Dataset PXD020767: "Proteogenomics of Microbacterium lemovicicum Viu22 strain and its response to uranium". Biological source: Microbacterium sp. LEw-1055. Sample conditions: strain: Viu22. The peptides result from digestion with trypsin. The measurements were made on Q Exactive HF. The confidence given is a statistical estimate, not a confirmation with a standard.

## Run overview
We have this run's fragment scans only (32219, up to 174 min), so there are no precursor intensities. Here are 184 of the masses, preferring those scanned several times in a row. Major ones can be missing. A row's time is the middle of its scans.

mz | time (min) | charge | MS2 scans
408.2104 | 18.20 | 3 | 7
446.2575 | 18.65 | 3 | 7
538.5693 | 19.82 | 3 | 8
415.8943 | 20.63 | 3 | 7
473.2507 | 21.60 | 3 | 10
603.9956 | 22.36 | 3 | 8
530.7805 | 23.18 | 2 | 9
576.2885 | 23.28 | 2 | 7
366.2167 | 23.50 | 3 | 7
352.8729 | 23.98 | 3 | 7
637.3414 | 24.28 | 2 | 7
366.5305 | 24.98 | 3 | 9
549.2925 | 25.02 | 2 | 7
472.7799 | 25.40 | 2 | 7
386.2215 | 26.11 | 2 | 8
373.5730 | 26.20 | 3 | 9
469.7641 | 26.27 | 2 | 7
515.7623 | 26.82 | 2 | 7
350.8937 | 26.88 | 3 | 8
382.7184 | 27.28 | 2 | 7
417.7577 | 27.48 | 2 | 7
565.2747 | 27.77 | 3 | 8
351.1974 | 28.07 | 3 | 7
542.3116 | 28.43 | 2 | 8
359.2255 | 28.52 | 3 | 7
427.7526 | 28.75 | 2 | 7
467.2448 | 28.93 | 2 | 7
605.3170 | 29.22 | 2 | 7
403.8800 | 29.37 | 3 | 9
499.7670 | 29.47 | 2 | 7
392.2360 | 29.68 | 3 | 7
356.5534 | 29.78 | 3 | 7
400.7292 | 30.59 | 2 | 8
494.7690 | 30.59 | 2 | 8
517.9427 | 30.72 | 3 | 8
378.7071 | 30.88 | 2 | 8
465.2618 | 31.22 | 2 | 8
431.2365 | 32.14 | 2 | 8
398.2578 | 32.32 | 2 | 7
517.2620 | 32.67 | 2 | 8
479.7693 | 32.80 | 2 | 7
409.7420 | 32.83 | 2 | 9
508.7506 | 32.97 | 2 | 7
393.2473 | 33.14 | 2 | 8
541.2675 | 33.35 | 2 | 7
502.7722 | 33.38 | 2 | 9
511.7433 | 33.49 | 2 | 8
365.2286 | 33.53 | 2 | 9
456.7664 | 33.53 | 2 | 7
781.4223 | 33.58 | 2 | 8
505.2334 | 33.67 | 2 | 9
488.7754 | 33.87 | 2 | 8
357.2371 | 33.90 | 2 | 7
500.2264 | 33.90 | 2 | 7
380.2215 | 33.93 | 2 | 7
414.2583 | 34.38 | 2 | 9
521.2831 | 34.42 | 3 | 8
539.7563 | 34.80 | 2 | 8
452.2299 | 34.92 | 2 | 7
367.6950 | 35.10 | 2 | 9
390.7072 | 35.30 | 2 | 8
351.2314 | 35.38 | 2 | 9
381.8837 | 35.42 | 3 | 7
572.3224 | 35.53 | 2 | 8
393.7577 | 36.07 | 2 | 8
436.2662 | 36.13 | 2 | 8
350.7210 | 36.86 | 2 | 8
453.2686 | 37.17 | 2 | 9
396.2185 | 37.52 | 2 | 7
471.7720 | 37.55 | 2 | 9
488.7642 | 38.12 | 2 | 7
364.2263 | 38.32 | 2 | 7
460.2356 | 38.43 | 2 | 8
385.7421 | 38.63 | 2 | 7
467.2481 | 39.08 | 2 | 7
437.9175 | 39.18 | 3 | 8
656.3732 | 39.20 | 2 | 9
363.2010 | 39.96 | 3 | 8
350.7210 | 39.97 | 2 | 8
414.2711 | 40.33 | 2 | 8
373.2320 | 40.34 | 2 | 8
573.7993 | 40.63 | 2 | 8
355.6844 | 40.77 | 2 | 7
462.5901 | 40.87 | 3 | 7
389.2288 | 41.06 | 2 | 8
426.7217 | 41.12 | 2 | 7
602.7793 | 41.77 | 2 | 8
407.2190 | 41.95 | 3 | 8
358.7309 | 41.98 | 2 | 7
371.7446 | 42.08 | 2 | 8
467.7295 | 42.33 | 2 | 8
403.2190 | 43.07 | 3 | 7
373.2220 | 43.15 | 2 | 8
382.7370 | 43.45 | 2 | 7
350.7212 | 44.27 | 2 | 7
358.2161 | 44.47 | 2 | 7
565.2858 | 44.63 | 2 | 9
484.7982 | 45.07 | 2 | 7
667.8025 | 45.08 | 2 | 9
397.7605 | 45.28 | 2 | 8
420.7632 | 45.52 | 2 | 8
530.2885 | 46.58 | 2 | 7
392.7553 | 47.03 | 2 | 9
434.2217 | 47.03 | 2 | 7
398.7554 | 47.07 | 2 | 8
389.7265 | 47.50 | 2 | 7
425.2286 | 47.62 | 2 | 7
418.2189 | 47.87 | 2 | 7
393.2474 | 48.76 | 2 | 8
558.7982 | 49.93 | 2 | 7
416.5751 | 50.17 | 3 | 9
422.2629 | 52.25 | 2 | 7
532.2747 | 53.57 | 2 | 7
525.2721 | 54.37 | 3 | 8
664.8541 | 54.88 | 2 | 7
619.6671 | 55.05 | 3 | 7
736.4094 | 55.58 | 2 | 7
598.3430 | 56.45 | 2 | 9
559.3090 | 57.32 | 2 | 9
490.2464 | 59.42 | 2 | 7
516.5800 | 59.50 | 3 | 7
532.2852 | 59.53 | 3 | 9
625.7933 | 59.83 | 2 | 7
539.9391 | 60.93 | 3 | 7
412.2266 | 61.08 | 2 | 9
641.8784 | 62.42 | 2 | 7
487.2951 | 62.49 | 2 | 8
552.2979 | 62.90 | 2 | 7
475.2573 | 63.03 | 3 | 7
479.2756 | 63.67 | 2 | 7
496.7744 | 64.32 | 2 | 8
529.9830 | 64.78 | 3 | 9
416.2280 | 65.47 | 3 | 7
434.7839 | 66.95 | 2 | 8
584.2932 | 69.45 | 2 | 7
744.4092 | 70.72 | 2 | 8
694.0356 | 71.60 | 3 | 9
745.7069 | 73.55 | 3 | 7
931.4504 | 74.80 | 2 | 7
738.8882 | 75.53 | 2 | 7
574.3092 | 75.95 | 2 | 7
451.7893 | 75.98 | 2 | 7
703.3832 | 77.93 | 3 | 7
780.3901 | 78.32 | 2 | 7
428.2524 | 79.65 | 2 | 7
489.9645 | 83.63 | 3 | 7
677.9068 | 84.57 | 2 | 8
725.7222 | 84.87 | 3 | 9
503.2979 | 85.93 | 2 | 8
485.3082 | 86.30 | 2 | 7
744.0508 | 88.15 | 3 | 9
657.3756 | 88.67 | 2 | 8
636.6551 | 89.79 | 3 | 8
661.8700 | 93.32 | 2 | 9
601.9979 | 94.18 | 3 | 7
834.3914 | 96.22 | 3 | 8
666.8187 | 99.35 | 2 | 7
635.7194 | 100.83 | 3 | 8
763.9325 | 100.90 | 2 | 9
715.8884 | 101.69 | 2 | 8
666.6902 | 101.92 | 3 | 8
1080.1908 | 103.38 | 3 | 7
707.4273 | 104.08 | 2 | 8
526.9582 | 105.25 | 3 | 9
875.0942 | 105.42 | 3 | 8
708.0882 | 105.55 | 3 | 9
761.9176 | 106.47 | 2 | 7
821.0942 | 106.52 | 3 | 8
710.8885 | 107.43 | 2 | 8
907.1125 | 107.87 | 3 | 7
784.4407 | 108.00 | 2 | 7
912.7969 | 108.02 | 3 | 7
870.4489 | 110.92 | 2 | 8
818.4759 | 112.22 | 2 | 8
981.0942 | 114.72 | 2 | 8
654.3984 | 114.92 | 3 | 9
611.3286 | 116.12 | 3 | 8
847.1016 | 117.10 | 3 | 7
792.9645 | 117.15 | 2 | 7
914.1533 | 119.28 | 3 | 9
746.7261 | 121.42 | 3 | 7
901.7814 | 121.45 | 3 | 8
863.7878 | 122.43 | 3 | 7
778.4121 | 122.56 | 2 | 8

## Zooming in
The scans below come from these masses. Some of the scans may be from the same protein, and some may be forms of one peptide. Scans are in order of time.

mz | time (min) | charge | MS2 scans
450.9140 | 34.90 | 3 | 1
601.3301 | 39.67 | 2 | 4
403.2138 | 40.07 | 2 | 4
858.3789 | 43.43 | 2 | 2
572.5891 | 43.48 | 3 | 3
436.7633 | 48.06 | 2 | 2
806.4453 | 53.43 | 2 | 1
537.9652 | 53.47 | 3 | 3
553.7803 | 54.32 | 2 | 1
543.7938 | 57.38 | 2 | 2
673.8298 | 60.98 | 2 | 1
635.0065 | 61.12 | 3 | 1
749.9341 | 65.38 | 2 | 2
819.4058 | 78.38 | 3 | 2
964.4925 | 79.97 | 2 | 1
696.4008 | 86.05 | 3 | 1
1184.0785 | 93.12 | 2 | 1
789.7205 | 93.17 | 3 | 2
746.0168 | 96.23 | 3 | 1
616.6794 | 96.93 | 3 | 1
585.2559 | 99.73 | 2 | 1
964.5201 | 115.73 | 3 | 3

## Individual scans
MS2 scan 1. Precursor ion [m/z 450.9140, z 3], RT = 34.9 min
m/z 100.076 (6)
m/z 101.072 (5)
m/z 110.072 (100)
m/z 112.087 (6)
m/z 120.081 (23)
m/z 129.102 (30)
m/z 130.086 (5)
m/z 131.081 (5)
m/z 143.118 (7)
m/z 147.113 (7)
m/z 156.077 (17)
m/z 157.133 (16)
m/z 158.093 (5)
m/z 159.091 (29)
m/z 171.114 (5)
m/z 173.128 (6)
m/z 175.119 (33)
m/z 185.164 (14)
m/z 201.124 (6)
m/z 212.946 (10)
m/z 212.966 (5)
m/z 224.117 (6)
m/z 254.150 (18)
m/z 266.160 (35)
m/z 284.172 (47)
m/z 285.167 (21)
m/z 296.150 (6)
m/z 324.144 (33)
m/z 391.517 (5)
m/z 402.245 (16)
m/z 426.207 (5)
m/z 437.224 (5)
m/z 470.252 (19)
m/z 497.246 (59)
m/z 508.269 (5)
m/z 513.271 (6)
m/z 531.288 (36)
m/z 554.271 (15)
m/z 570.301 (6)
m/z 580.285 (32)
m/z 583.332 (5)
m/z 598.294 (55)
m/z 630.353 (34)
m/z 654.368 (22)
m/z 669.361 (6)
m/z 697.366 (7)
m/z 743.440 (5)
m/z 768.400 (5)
Sequences that fit:
#1 AGRPDTVALWHK (very strong)
Interpreted peaks:
101.07	a2
110.07	imm. H
112.09	imm. R-NH3
129.10	y1-H2O
130.09	y1-NH3
143.12	VA-CO internal
147.11	y1
159.09	imm. W
171.11	VA internal
173.13	TV-CO internal
201.12	TV internal
266.16	y2-H2O
284.17	y2
285.17	b3
296.15	WH-CO internal
324.14	WH internal
426.21	GRPD internal
470.25	y3
497.25	b5
508.27	ALWH internal
570.30	a6
580.29	b6-H2O
583.33	y4
598.29	b6
654.37	y5
697.37	b7
768.40	b8

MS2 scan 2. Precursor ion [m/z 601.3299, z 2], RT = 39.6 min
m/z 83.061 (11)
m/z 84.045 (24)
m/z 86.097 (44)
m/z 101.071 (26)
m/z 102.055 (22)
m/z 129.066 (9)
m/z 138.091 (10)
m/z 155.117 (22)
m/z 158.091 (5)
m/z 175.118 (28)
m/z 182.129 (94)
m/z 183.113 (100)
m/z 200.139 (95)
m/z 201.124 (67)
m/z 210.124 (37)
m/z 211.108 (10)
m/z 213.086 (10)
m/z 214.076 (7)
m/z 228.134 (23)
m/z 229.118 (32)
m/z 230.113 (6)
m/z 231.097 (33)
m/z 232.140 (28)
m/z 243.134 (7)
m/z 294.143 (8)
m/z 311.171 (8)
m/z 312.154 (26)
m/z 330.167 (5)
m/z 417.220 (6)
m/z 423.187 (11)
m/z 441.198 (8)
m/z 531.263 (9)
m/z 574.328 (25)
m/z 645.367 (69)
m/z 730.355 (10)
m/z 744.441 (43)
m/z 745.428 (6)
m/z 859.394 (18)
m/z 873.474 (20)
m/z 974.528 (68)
Sequences that fit:
#1 QVTEVATQIGR (very strong)
Interpreted peaks:
84.05	imm. E-H2O
86.10	imm. L/I
101.07	a1
102.06	imm. E
158.09	y1-NH3
175.12	y1
183.11	VT-H2O internal
200.14	a2
201.12	VT internal
210.12	b2-H2O
211.11	b2-NH3
213.09	TE-H2O internal
228.13	b2
230.11	TQ internal
231.10	TE internal
232.14	y2
311.17	b3-H2O
312.15	b3-NH3
330.17	VTE internal
441.20	b4-NH3
574.33	y5
645.37	y6
744.44	y7
873.47	y8
974.53	y9
Apparently also in the isolation window: DLLEAQNGGAGR/2 at m/z 600.80, with b2 229.12, y5 417.22, y6 531.26, y8 730.36, y9 859.39

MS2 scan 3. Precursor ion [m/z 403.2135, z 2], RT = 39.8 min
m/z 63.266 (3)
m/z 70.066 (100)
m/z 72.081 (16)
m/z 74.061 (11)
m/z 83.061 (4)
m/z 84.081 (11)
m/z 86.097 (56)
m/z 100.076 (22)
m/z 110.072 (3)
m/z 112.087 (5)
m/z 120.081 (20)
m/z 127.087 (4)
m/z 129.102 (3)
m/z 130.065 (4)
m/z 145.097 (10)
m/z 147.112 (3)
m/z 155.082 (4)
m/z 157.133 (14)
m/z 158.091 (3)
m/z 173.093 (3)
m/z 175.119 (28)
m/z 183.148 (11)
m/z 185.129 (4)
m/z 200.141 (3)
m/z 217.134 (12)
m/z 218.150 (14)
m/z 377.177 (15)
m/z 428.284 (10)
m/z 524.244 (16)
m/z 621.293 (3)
Sequences that fit:
#1 LAPFSDR (strong)
Interpreted peaks:
70.07	imm. P
86.10	imm. L/I
112.09	imm. R-NH3
120.08	imm. F
157.13	a2
158.09	y1-NH3
175.12	y1
185.13	b2
377.18	y3
524.24	y4
621.29	y5

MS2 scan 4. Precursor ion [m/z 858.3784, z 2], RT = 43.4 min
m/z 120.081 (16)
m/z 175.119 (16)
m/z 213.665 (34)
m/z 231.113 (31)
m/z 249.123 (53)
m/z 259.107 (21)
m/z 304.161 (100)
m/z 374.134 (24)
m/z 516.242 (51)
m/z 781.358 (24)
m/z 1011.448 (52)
Sequences that fit:
#1 EFDAEITEQHPDER (strong)
Source protein: Cyclase (DC432_01390, A0A2T7WX83, Microbacterium testaceum)
Interpreted peaks:
120.08	imm. F
175.12	y1
249.12	a2
259.11	b2-H2O
304.16	y2
374.13	b3-H2O
516.24	y4
781.36	y6
1011.45	y8

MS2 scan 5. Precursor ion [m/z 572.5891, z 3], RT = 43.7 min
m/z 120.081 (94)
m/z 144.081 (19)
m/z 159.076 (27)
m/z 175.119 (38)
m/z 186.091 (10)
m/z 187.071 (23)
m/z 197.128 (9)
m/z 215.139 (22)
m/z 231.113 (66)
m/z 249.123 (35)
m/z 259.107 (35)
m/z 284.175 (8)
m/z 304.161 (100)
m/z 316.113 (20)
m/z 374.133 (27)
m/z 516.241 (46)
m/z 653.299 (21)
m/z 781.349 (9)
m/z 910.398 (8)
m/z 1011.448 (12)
Same neutral mass as scan 4, at another charge and at about the same time. Shared peaks include that scan's y1, y2, y4, y6 and y8.
Sequences that fit:
#1 EFDAEITEQHPDER (very strong)
Source protein: Cyclase (DC432_01390, A0A2T7WX83, Microbacterium testaceum)
Interpreted peaks:
120.08	imm. F
159.08	DA-CO internal
175.12	y1
187.07	DA internal
197.13	IT-H2O internal
215.14	IT internal
249.12	a2
259.11	b2-H2O
304.16	y2
316.11	DAE internal
374.13	b3-H2O
516.24	y4
653.30	y5
781.35	y6
910.40	y7
1011.45	y8

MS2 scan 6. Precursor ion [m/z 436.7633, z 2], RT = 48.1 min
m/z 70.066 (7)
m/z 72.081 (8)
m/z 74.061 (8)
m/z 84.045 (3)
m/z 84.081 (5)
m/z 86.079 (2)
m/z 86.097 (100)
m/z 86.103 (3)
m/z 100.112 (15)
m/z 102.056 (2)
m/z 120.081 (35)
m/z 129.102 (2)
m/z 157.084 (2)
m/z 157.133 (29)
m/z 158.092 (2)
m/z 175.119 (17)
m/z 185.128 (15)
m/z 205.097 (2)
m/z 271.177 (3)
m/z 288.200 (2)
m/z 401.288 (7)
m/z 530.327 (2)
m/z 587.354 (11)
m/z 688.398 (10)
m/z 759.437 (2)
Sequences that fit:
#1 LATGELLR (very strong)
Interpreted peaks:
74.06	imm. T
84.05	imm. E-H2O
86.10	imm. L/I
102.06	imm. E
157.13	a2
158.09	y1-NH3
175.12	y1
185.13	b2
271.18	y2-NH3
288.20	y2
401.29	y3
530.33	y4
587.35	y5
688.40	y6
759.44	y7

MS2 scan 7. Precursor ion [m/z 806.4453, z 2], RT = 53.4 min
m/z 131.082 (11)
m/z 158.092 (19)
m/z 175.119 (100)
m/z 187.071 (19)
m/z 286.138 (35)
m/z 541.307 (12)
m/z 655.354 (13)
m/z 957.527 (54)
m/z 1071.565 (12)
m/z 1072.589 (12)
Sequences that fit:
#1 GEVVRNPETIASAIR (strong)
Interpreted peaks:
158.09	y1-NH3
175.12	y1
187.07	b2
286.14	b3
541.31	b5
655.35	b6
957.53	y9
1071.57	y10

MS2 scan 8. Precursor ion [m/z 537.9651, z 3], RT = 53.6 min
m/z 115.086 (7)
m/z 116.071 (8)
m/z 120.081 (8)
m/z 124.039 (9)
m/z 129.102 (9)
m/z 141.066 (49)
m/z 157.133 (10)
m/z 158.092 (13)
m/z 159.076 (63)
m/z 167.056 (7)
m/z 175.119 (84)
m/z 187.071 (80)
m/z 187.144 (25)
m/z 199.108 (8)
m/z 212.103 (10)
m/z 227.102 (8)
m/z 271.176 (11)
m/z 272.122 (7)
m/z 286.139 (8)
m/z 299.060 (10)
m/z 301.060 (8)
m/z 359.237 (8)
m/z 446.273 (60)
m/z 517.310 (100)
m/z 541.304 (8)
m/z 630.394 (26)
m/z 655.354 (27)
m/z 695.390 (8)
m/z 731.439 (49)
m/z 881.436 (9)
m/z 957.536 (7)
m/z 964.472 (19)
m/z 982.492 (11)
The same neutral mass as scan 7, at another charge and at about the same time. Recurring here: that scan's b2, b3, b5, b6, y1 and y9.
Sequences that fit:
#1 GEVVRNPETIASAIR (very strong)
Interpreted peaks:
158.09	y1-NH3
159.08	a2
175.12	y1
187.07	b2
199.11	PE-CO internal
212.10	NP internal
227.10	PE internal
271.18	y2-NH3
286.14	b3
359.24	y3
446.27	y4
517.31	y5
541.30	b5
630.39	y6
655.35	b6
731.44	y7
881.44	b8
957.54	y9
964.47	b9-H2O
982.49	b9

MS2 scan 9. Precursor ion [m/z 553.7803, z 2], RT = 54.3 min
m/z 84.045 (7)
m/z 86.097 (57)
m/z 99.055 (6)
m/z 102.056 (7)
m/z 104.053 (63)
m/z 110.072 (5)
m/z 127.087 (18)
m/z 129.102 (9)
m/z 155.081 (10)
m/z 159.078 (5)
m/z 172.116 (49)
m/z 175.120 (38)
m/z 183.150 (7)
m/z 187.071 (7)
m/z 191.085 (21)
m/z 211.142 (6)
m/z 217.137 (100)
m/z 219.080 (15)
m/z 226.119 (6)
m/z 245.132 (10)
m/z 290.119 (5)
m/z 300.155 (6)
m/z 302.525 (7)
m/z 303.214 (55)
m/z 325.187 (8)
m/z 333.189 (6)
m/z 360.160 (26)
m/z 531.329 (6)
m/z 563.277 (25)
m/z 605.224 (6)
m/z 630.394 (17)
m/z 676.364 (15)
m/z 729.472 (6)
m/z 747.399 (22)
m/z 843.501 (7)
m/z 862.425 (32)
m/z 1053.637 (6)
Sequences that fit:
#1 MLDALTESAR (very strong)
Interpreted peaks:
84.05	imm. E-H2O
86.10	imm. L/I
102.06	imm. E
104.05	imm. M
159.08	SA internal
175.12	y1
187.07	DA internal
217.14	a2
245.13	b2
300.16	LDA internal
333.19	y3
360.16	b3
563.28	y5
676.36	y6
747.40	y7
862.43	y8

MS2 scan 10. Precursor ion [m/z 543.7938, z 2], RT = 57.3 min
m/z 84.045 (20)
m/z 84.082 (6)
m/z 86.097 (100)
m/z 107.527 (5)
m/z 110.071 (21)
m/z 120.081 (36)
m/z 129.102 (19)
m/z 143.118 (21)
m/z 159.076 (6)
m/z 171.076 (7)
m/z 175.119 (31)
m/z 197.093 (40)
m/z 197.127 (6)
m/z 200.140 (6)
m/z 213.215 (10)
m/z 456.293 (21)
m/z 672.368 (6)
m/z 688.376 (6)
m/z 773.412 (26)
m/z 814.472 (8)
Sequences that fit:
#1 [Acetyl]-TAVTSEPALR (strong)
Interpreted peaks:
84.05	imm. E-H2O
86.10	imm. L/I
175.12	y1
197.09	b2-H2O
456.29	y4
672.37	y6
773.41	y7

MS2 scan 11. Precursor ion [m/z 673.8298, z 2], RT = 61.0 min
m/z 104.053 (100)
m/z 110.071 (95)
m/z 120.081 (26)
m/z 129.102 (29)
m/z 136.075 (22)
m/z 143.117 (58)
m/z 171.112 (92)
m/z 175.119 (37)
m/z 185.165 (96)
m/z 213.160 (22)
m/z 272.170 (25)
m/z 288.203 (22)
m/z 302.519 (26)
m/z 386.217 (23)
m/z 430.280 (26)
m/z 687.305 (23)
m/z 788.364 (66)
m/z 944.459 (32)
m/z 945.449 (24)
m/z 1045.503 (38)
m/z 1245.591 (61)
Sequences that fit:
#1 VAMTGVTWDNPR (very strong)
Interpreted peaks:
104.05	imm. M
143.12	a2
171.11	b2
175.12	y1
272.17	y2
386.22	y3
788.36	y6
944.46	y8
1045.50	y9

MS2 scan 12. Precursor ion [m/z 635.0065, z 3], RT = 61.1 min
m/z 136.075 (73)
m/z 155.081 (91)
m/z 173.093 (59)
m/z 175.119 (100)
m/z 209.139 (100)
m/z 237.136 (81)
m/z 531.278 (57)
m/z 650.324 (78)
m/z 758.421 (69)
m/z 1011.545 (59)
Sequences that fit:
#1 HVVDAQLEGPVNLTGPTR (strong)
Interpreted peaks:
155.08	GP internal
175.12	y1
209.14	a2
237.14	b2
650.32	b6
758.42	y7
1011.55	y10

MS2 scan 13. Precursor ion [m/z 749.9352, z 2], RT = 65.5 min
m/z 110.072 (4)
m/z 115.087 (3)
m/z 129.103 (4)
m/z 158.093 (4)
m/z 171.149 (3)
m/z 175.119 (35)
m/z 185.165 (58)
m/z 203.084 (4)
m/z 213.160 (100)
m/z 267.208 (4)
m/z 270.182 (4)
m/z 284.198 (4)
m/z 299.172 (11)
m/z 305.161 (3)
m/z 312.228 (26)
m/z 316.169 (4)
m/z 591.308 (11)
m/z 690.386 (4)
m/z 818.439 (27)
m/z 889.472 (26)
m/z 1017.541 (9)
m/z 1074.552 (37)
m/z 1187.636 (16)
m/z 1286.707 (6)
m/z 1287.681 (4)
Sequences that fit:
#1 IVVLGQAGAVSETVR (very strong)
Interpreted peaks:
158.09	y1-NH3
175.12	y1
185.17	a2
213.16	b2
270.18	VLG internal
299.17	LGQ internal
312.23	b3
591.31	y5
690.39	y6
818.44	y8
889.47	y9
1017.54	y10
1074.55	y11
1187.64	y12
1286.71	y13

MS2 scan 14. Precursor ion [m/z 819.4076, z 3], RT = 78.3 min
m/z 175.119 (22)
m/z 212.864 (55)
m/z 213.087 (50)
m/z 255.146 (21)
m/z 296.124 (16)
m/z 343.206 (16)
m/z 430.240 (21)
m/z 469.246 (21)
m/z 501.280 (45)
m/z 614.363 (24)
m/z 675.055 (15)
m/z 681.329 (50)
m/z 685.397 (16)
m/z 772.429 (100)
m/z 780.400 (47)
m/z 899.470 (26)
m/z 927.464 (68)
Sequences that fit:
#1 RSPQPDVFPDTTDEVSAIASAPR (very strong)
Interpreted peaks:
175.12	y1
213.09	PD internal
255.15	y2-NH3
343.21	y3
430.24	y4
469.25	b4
501.28	y5
614.36	y6
681.33	b6
685.40	y7
772.43	y8
780.40	b7
899.47	a8
927.46	b8

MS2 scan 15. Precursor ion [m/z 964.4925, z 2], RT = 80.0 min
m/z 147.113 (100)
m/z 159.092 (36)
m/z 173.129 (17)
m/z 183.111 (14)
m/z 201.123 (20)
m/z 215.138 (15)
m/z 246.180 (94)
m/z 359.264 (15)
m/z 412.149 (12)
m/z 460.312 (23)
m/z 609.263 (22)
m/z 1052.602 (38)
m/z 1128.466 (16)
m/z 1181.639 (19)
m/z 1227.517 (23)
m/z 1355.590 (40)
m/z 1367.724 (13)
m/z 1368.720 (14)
Sequences that fit:
#1 LSSDSAWEHDVQITLVK (very strong)
Interpreted peaks:
147.11	y1
159.09	imm. W
173.13	a2
183.11	b2-H2O
201.12	b2
215.14	IT internal
246.18	y2
359.26	y3
460.31	y4
1052.60	y9
1128.47	b10
1181.64	y10
1227.52	b11
1355.59	b12
1367.72	y11
1368.72	y11 M+1

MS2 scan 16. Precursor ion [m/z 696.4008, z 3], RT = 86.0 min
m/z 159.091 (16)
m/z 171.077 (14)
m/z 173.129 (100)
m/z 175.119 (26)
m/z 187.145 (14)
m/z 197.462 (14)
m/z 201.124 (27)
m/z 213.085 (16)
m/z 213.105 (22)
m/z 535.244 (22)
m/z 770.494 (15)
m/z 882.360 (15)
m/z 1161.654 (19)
Sequences that fit:
#1 SIVGQAGVTLYEVGTIKPVR (weak)
Interpreted peaks:
173.13	a2
175.12	y1
201.12	b2
770.49	y7
1161.65	y10

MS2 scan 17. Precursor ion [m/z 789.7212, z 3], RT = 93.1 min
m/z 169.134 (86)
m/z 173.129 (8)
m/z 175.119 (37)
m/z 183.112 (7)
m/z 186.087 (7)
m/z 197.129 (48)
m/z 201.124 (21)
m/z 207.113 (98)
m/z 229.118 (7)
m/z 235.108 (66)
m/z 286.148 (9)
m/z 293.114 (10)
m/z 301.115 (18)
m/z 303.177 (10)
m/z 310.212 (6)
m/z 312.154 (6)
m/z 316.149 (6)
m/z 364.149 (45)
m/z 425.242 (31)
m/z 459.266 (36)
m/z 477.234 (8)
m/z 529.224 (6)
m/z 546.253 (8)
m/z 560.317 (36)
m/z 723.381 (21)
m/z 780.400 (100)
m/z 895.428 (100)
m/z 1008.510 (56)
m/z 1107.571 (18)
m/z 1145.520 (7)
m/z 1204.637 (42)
Sequences that fit:
#1 AYELSLDGQDAPVIDGYTGVQR (very strong)
Interpreted peaks:
169.13	PV-CO internal
173.13	LS-CO internal
175.12	y1
183.11	LS-H2O internal
186.09	GQ internal
197.13	PV internal
201.12	LS internal
207.11	a2
229.12	LD internal
235.11	b2
286.15	y2-NH3
293.11	YE internal
301.12	DGQ internal
303.18	y2
310.21	PVI internal
316.15	SLD internal
364.15	b3
425.24	PVID internal
459.27	y4
477.23	b4
546.25	b5-H2O
560.32	y5
723.38	y6
780.40	y7
895.43	y8
1008.51	y9
1107.57	y10
1145.52	b11-H2O
1204.64	y11

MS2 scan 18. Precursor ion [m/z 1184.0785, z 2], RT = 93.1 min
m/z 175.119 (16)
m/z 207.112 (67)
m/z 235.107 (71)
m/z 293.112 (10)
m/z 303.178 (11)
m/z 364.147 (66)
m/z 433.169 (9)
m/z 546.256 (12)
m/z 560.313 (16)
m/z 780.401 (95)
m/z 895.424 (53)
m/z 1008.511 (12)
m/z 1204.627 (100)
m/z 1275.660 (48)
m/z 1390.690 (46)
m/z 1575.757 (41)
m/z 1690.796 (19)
The same neutral mass as scan 17, in a different charge state and at about the same time. Recurring here: that scan's b3, y1, y2, y5, y7, y8, y9 and y11.
Sequences that fit:
#1 AYELSLDGQDAPVIDGYTGVQR (very strong)
Interpreted peaks:
175.12	y1
207.11	a2
235.11	b2
293.11	YE internal
303.18	y2
364.15	b3
546.26	b5-H2O
560.31	y5
780.40	y7
895.42	y8
1008.51	y9
1204.63	y11
1275.66	y12
1390.69	y13
1575.76	y15
1690.80	y16

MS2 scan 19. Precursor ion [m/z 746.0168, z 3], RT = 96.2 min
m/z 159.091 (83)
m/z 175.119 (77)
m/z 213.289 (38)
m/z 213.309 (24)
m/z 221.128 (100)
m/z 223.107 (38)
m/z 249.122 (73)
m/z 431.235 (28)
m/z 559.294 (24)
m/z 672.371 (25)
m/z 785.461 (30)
Sequences that fit:
#1 TFMPTAQDEDWELLQAGQR (strong)
Interpreted peaks:
159.09	imm. W
175.12	y1
221.13	a2
249.12	b2
431.24	y4
559.29	y5
672.37	y6
785.46	y7

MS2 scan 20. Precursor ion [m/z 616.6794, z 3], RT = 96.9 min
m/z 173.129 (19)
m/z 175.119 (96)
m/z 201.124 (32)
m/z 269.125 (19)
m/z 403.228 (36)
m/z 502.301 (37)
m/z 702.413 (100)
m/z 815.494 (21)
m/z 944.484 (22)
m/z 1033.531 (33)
Sequences that fit:
#1 VFTRDELTALSLVVER (strong)
Interpreted peaks:
173.13	LS-CO internal
175.12	y1
201.12	LS internal
403.23	y3
502.30	y4
702.41	y6
815.49	y7
944.48	b8-H2O
1033.53	b9

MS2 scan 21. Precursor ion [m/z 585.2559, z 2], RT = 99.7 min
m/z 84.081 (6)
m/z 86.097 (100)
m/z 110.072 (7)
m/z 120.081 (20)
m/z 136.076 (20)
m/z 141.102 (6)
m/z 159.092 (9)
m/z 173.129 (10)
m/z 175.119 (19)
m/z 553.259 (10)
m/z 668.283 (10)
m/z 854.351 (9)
Sequences that fit:
#1 DSIWDAFC[Carbamidomethyl]R (very strong)
Interpreted peaks:
86.10	imm. L/I
120.08	imm. F
159.09	imm. W
175.12	y1
553.26	y4
668.28	y5
854.35	y6

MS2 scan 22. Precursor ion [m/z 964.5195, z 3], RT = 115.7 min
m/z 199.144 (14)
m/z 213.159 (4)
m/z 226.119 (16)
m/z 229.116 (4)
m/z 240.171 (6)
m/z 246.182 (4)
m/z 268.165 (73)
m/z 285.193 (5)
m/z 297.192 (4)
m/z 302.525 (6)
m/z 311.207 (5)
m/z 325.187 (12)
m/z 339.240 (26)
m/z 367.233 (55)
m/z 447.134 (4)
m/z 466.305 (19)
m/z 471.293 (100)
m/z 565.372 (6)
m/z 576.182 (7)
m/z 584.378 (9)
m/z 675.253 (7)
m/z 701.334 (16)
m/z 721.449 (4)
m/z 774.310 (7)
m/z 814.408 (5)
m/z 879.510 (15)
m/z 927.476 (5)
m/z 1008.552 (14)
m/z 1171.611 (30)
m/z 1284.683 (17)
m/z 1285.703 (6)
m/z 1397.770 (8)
Sequences that fit:
#1 LAAPGLVVVESDEDVLLYETGHIPGAVK (strong)
Interpreted peaks:
226.12	APG internal
246.18	y2
268.17	PGL internal
325.19	PGAV internal
367.23	PGLV internal
447.13	SDED internal
466.31	PGLVV internal
471.29	y5
565.37	PGLVVV internal
584.38	y6
721.45	b8
879.51	y9
1008.55	y10
1171.61	y11
1284.68	y12
1397.77	y13

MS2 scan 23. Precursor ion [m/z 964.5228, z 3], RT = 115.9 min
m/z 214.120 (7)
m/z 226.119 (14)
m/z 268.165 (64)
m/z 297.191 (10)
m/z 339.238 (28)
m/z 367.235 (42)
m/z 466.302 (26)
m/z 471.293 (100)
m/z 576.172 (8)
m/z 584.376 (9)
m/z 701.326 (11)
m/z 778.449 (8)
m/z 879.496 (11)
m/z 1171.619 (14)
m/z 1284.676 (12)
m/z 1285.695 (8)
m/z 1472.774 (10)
The same precursor as scan 22 and at about the same time. Recurring here: scan 22's y5, y6, y9, y11 and y12.
Sequences that fit:
#1 LAAPGLVVVESDEDVLLYETGHIPGAVK (weak)
Interpreted peaks:
226.12	APG internal
268.17	PGL internal
367.24	PGLV internal
466.30	PGLVV internal
471.29	y5
584.38	y6
778.45	y8
879.50	y9
1171.62	y11
1284.68	y12

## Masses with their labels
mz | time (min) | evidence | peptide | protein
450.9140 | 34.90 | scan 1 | AGRPDTVALWHK | -
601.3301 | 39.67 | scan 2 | QVTEVATQIGR | -
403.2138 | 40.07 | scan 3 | LAPFSDR | -
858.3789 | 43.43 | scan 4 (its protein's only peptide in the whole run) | EFDAEITEQHPDER | Cyclase (A0A2T7WX83) (rests on one peptide)
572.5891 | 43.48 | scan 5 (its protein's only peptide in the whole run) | EFDAEITEQHPDER | Cyclase (A0A2T7WX83) (rests on one peptide)
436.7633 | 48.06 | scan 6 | LATGELLR | -
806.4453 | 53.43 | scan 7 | GEVVRNPETIASAIR | -
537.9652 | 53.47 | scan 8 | GEVVRNPETIASAIR | -
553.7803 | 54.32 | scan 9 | MLDALTESAR | -
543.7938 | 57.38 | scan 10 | [Acetyl]-TAVTSEPALR | -
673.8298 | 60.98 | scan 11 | VAMTGVTWDNPR | -
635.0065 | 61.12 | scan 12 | HVVDAQLEGPVNLTGPTR | -
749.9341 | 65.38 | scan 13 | IVVLGQAGAVSETVR | -
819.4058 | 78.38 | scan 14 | RSPQPDVFPDTTDEVSAIASAPR | -
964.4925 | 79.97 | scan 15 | LSSDSAWEHDVQITLVK | -
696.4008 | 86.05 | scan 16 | SIVGQAGVTLYEVGTIKPVR (uncertain) | -
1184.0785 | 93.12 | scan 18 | AYELSLDGQDAPVIDGYTGVQR | -
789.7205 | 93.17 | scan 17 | AYELSLDGQDAPVIDGYTGVQR | -
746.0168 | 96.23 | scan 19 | TFMPTAQDEDWELLQAGQR | -
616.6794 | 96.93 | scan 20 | VFTRDELTALSLVVER | -
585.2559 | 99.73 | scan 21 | DSIWDAFC[Carbamidomethyl]R | -
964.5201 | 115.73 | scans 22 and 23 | LAAPGLVVVESDEDVLLYETGHIPGAVK | -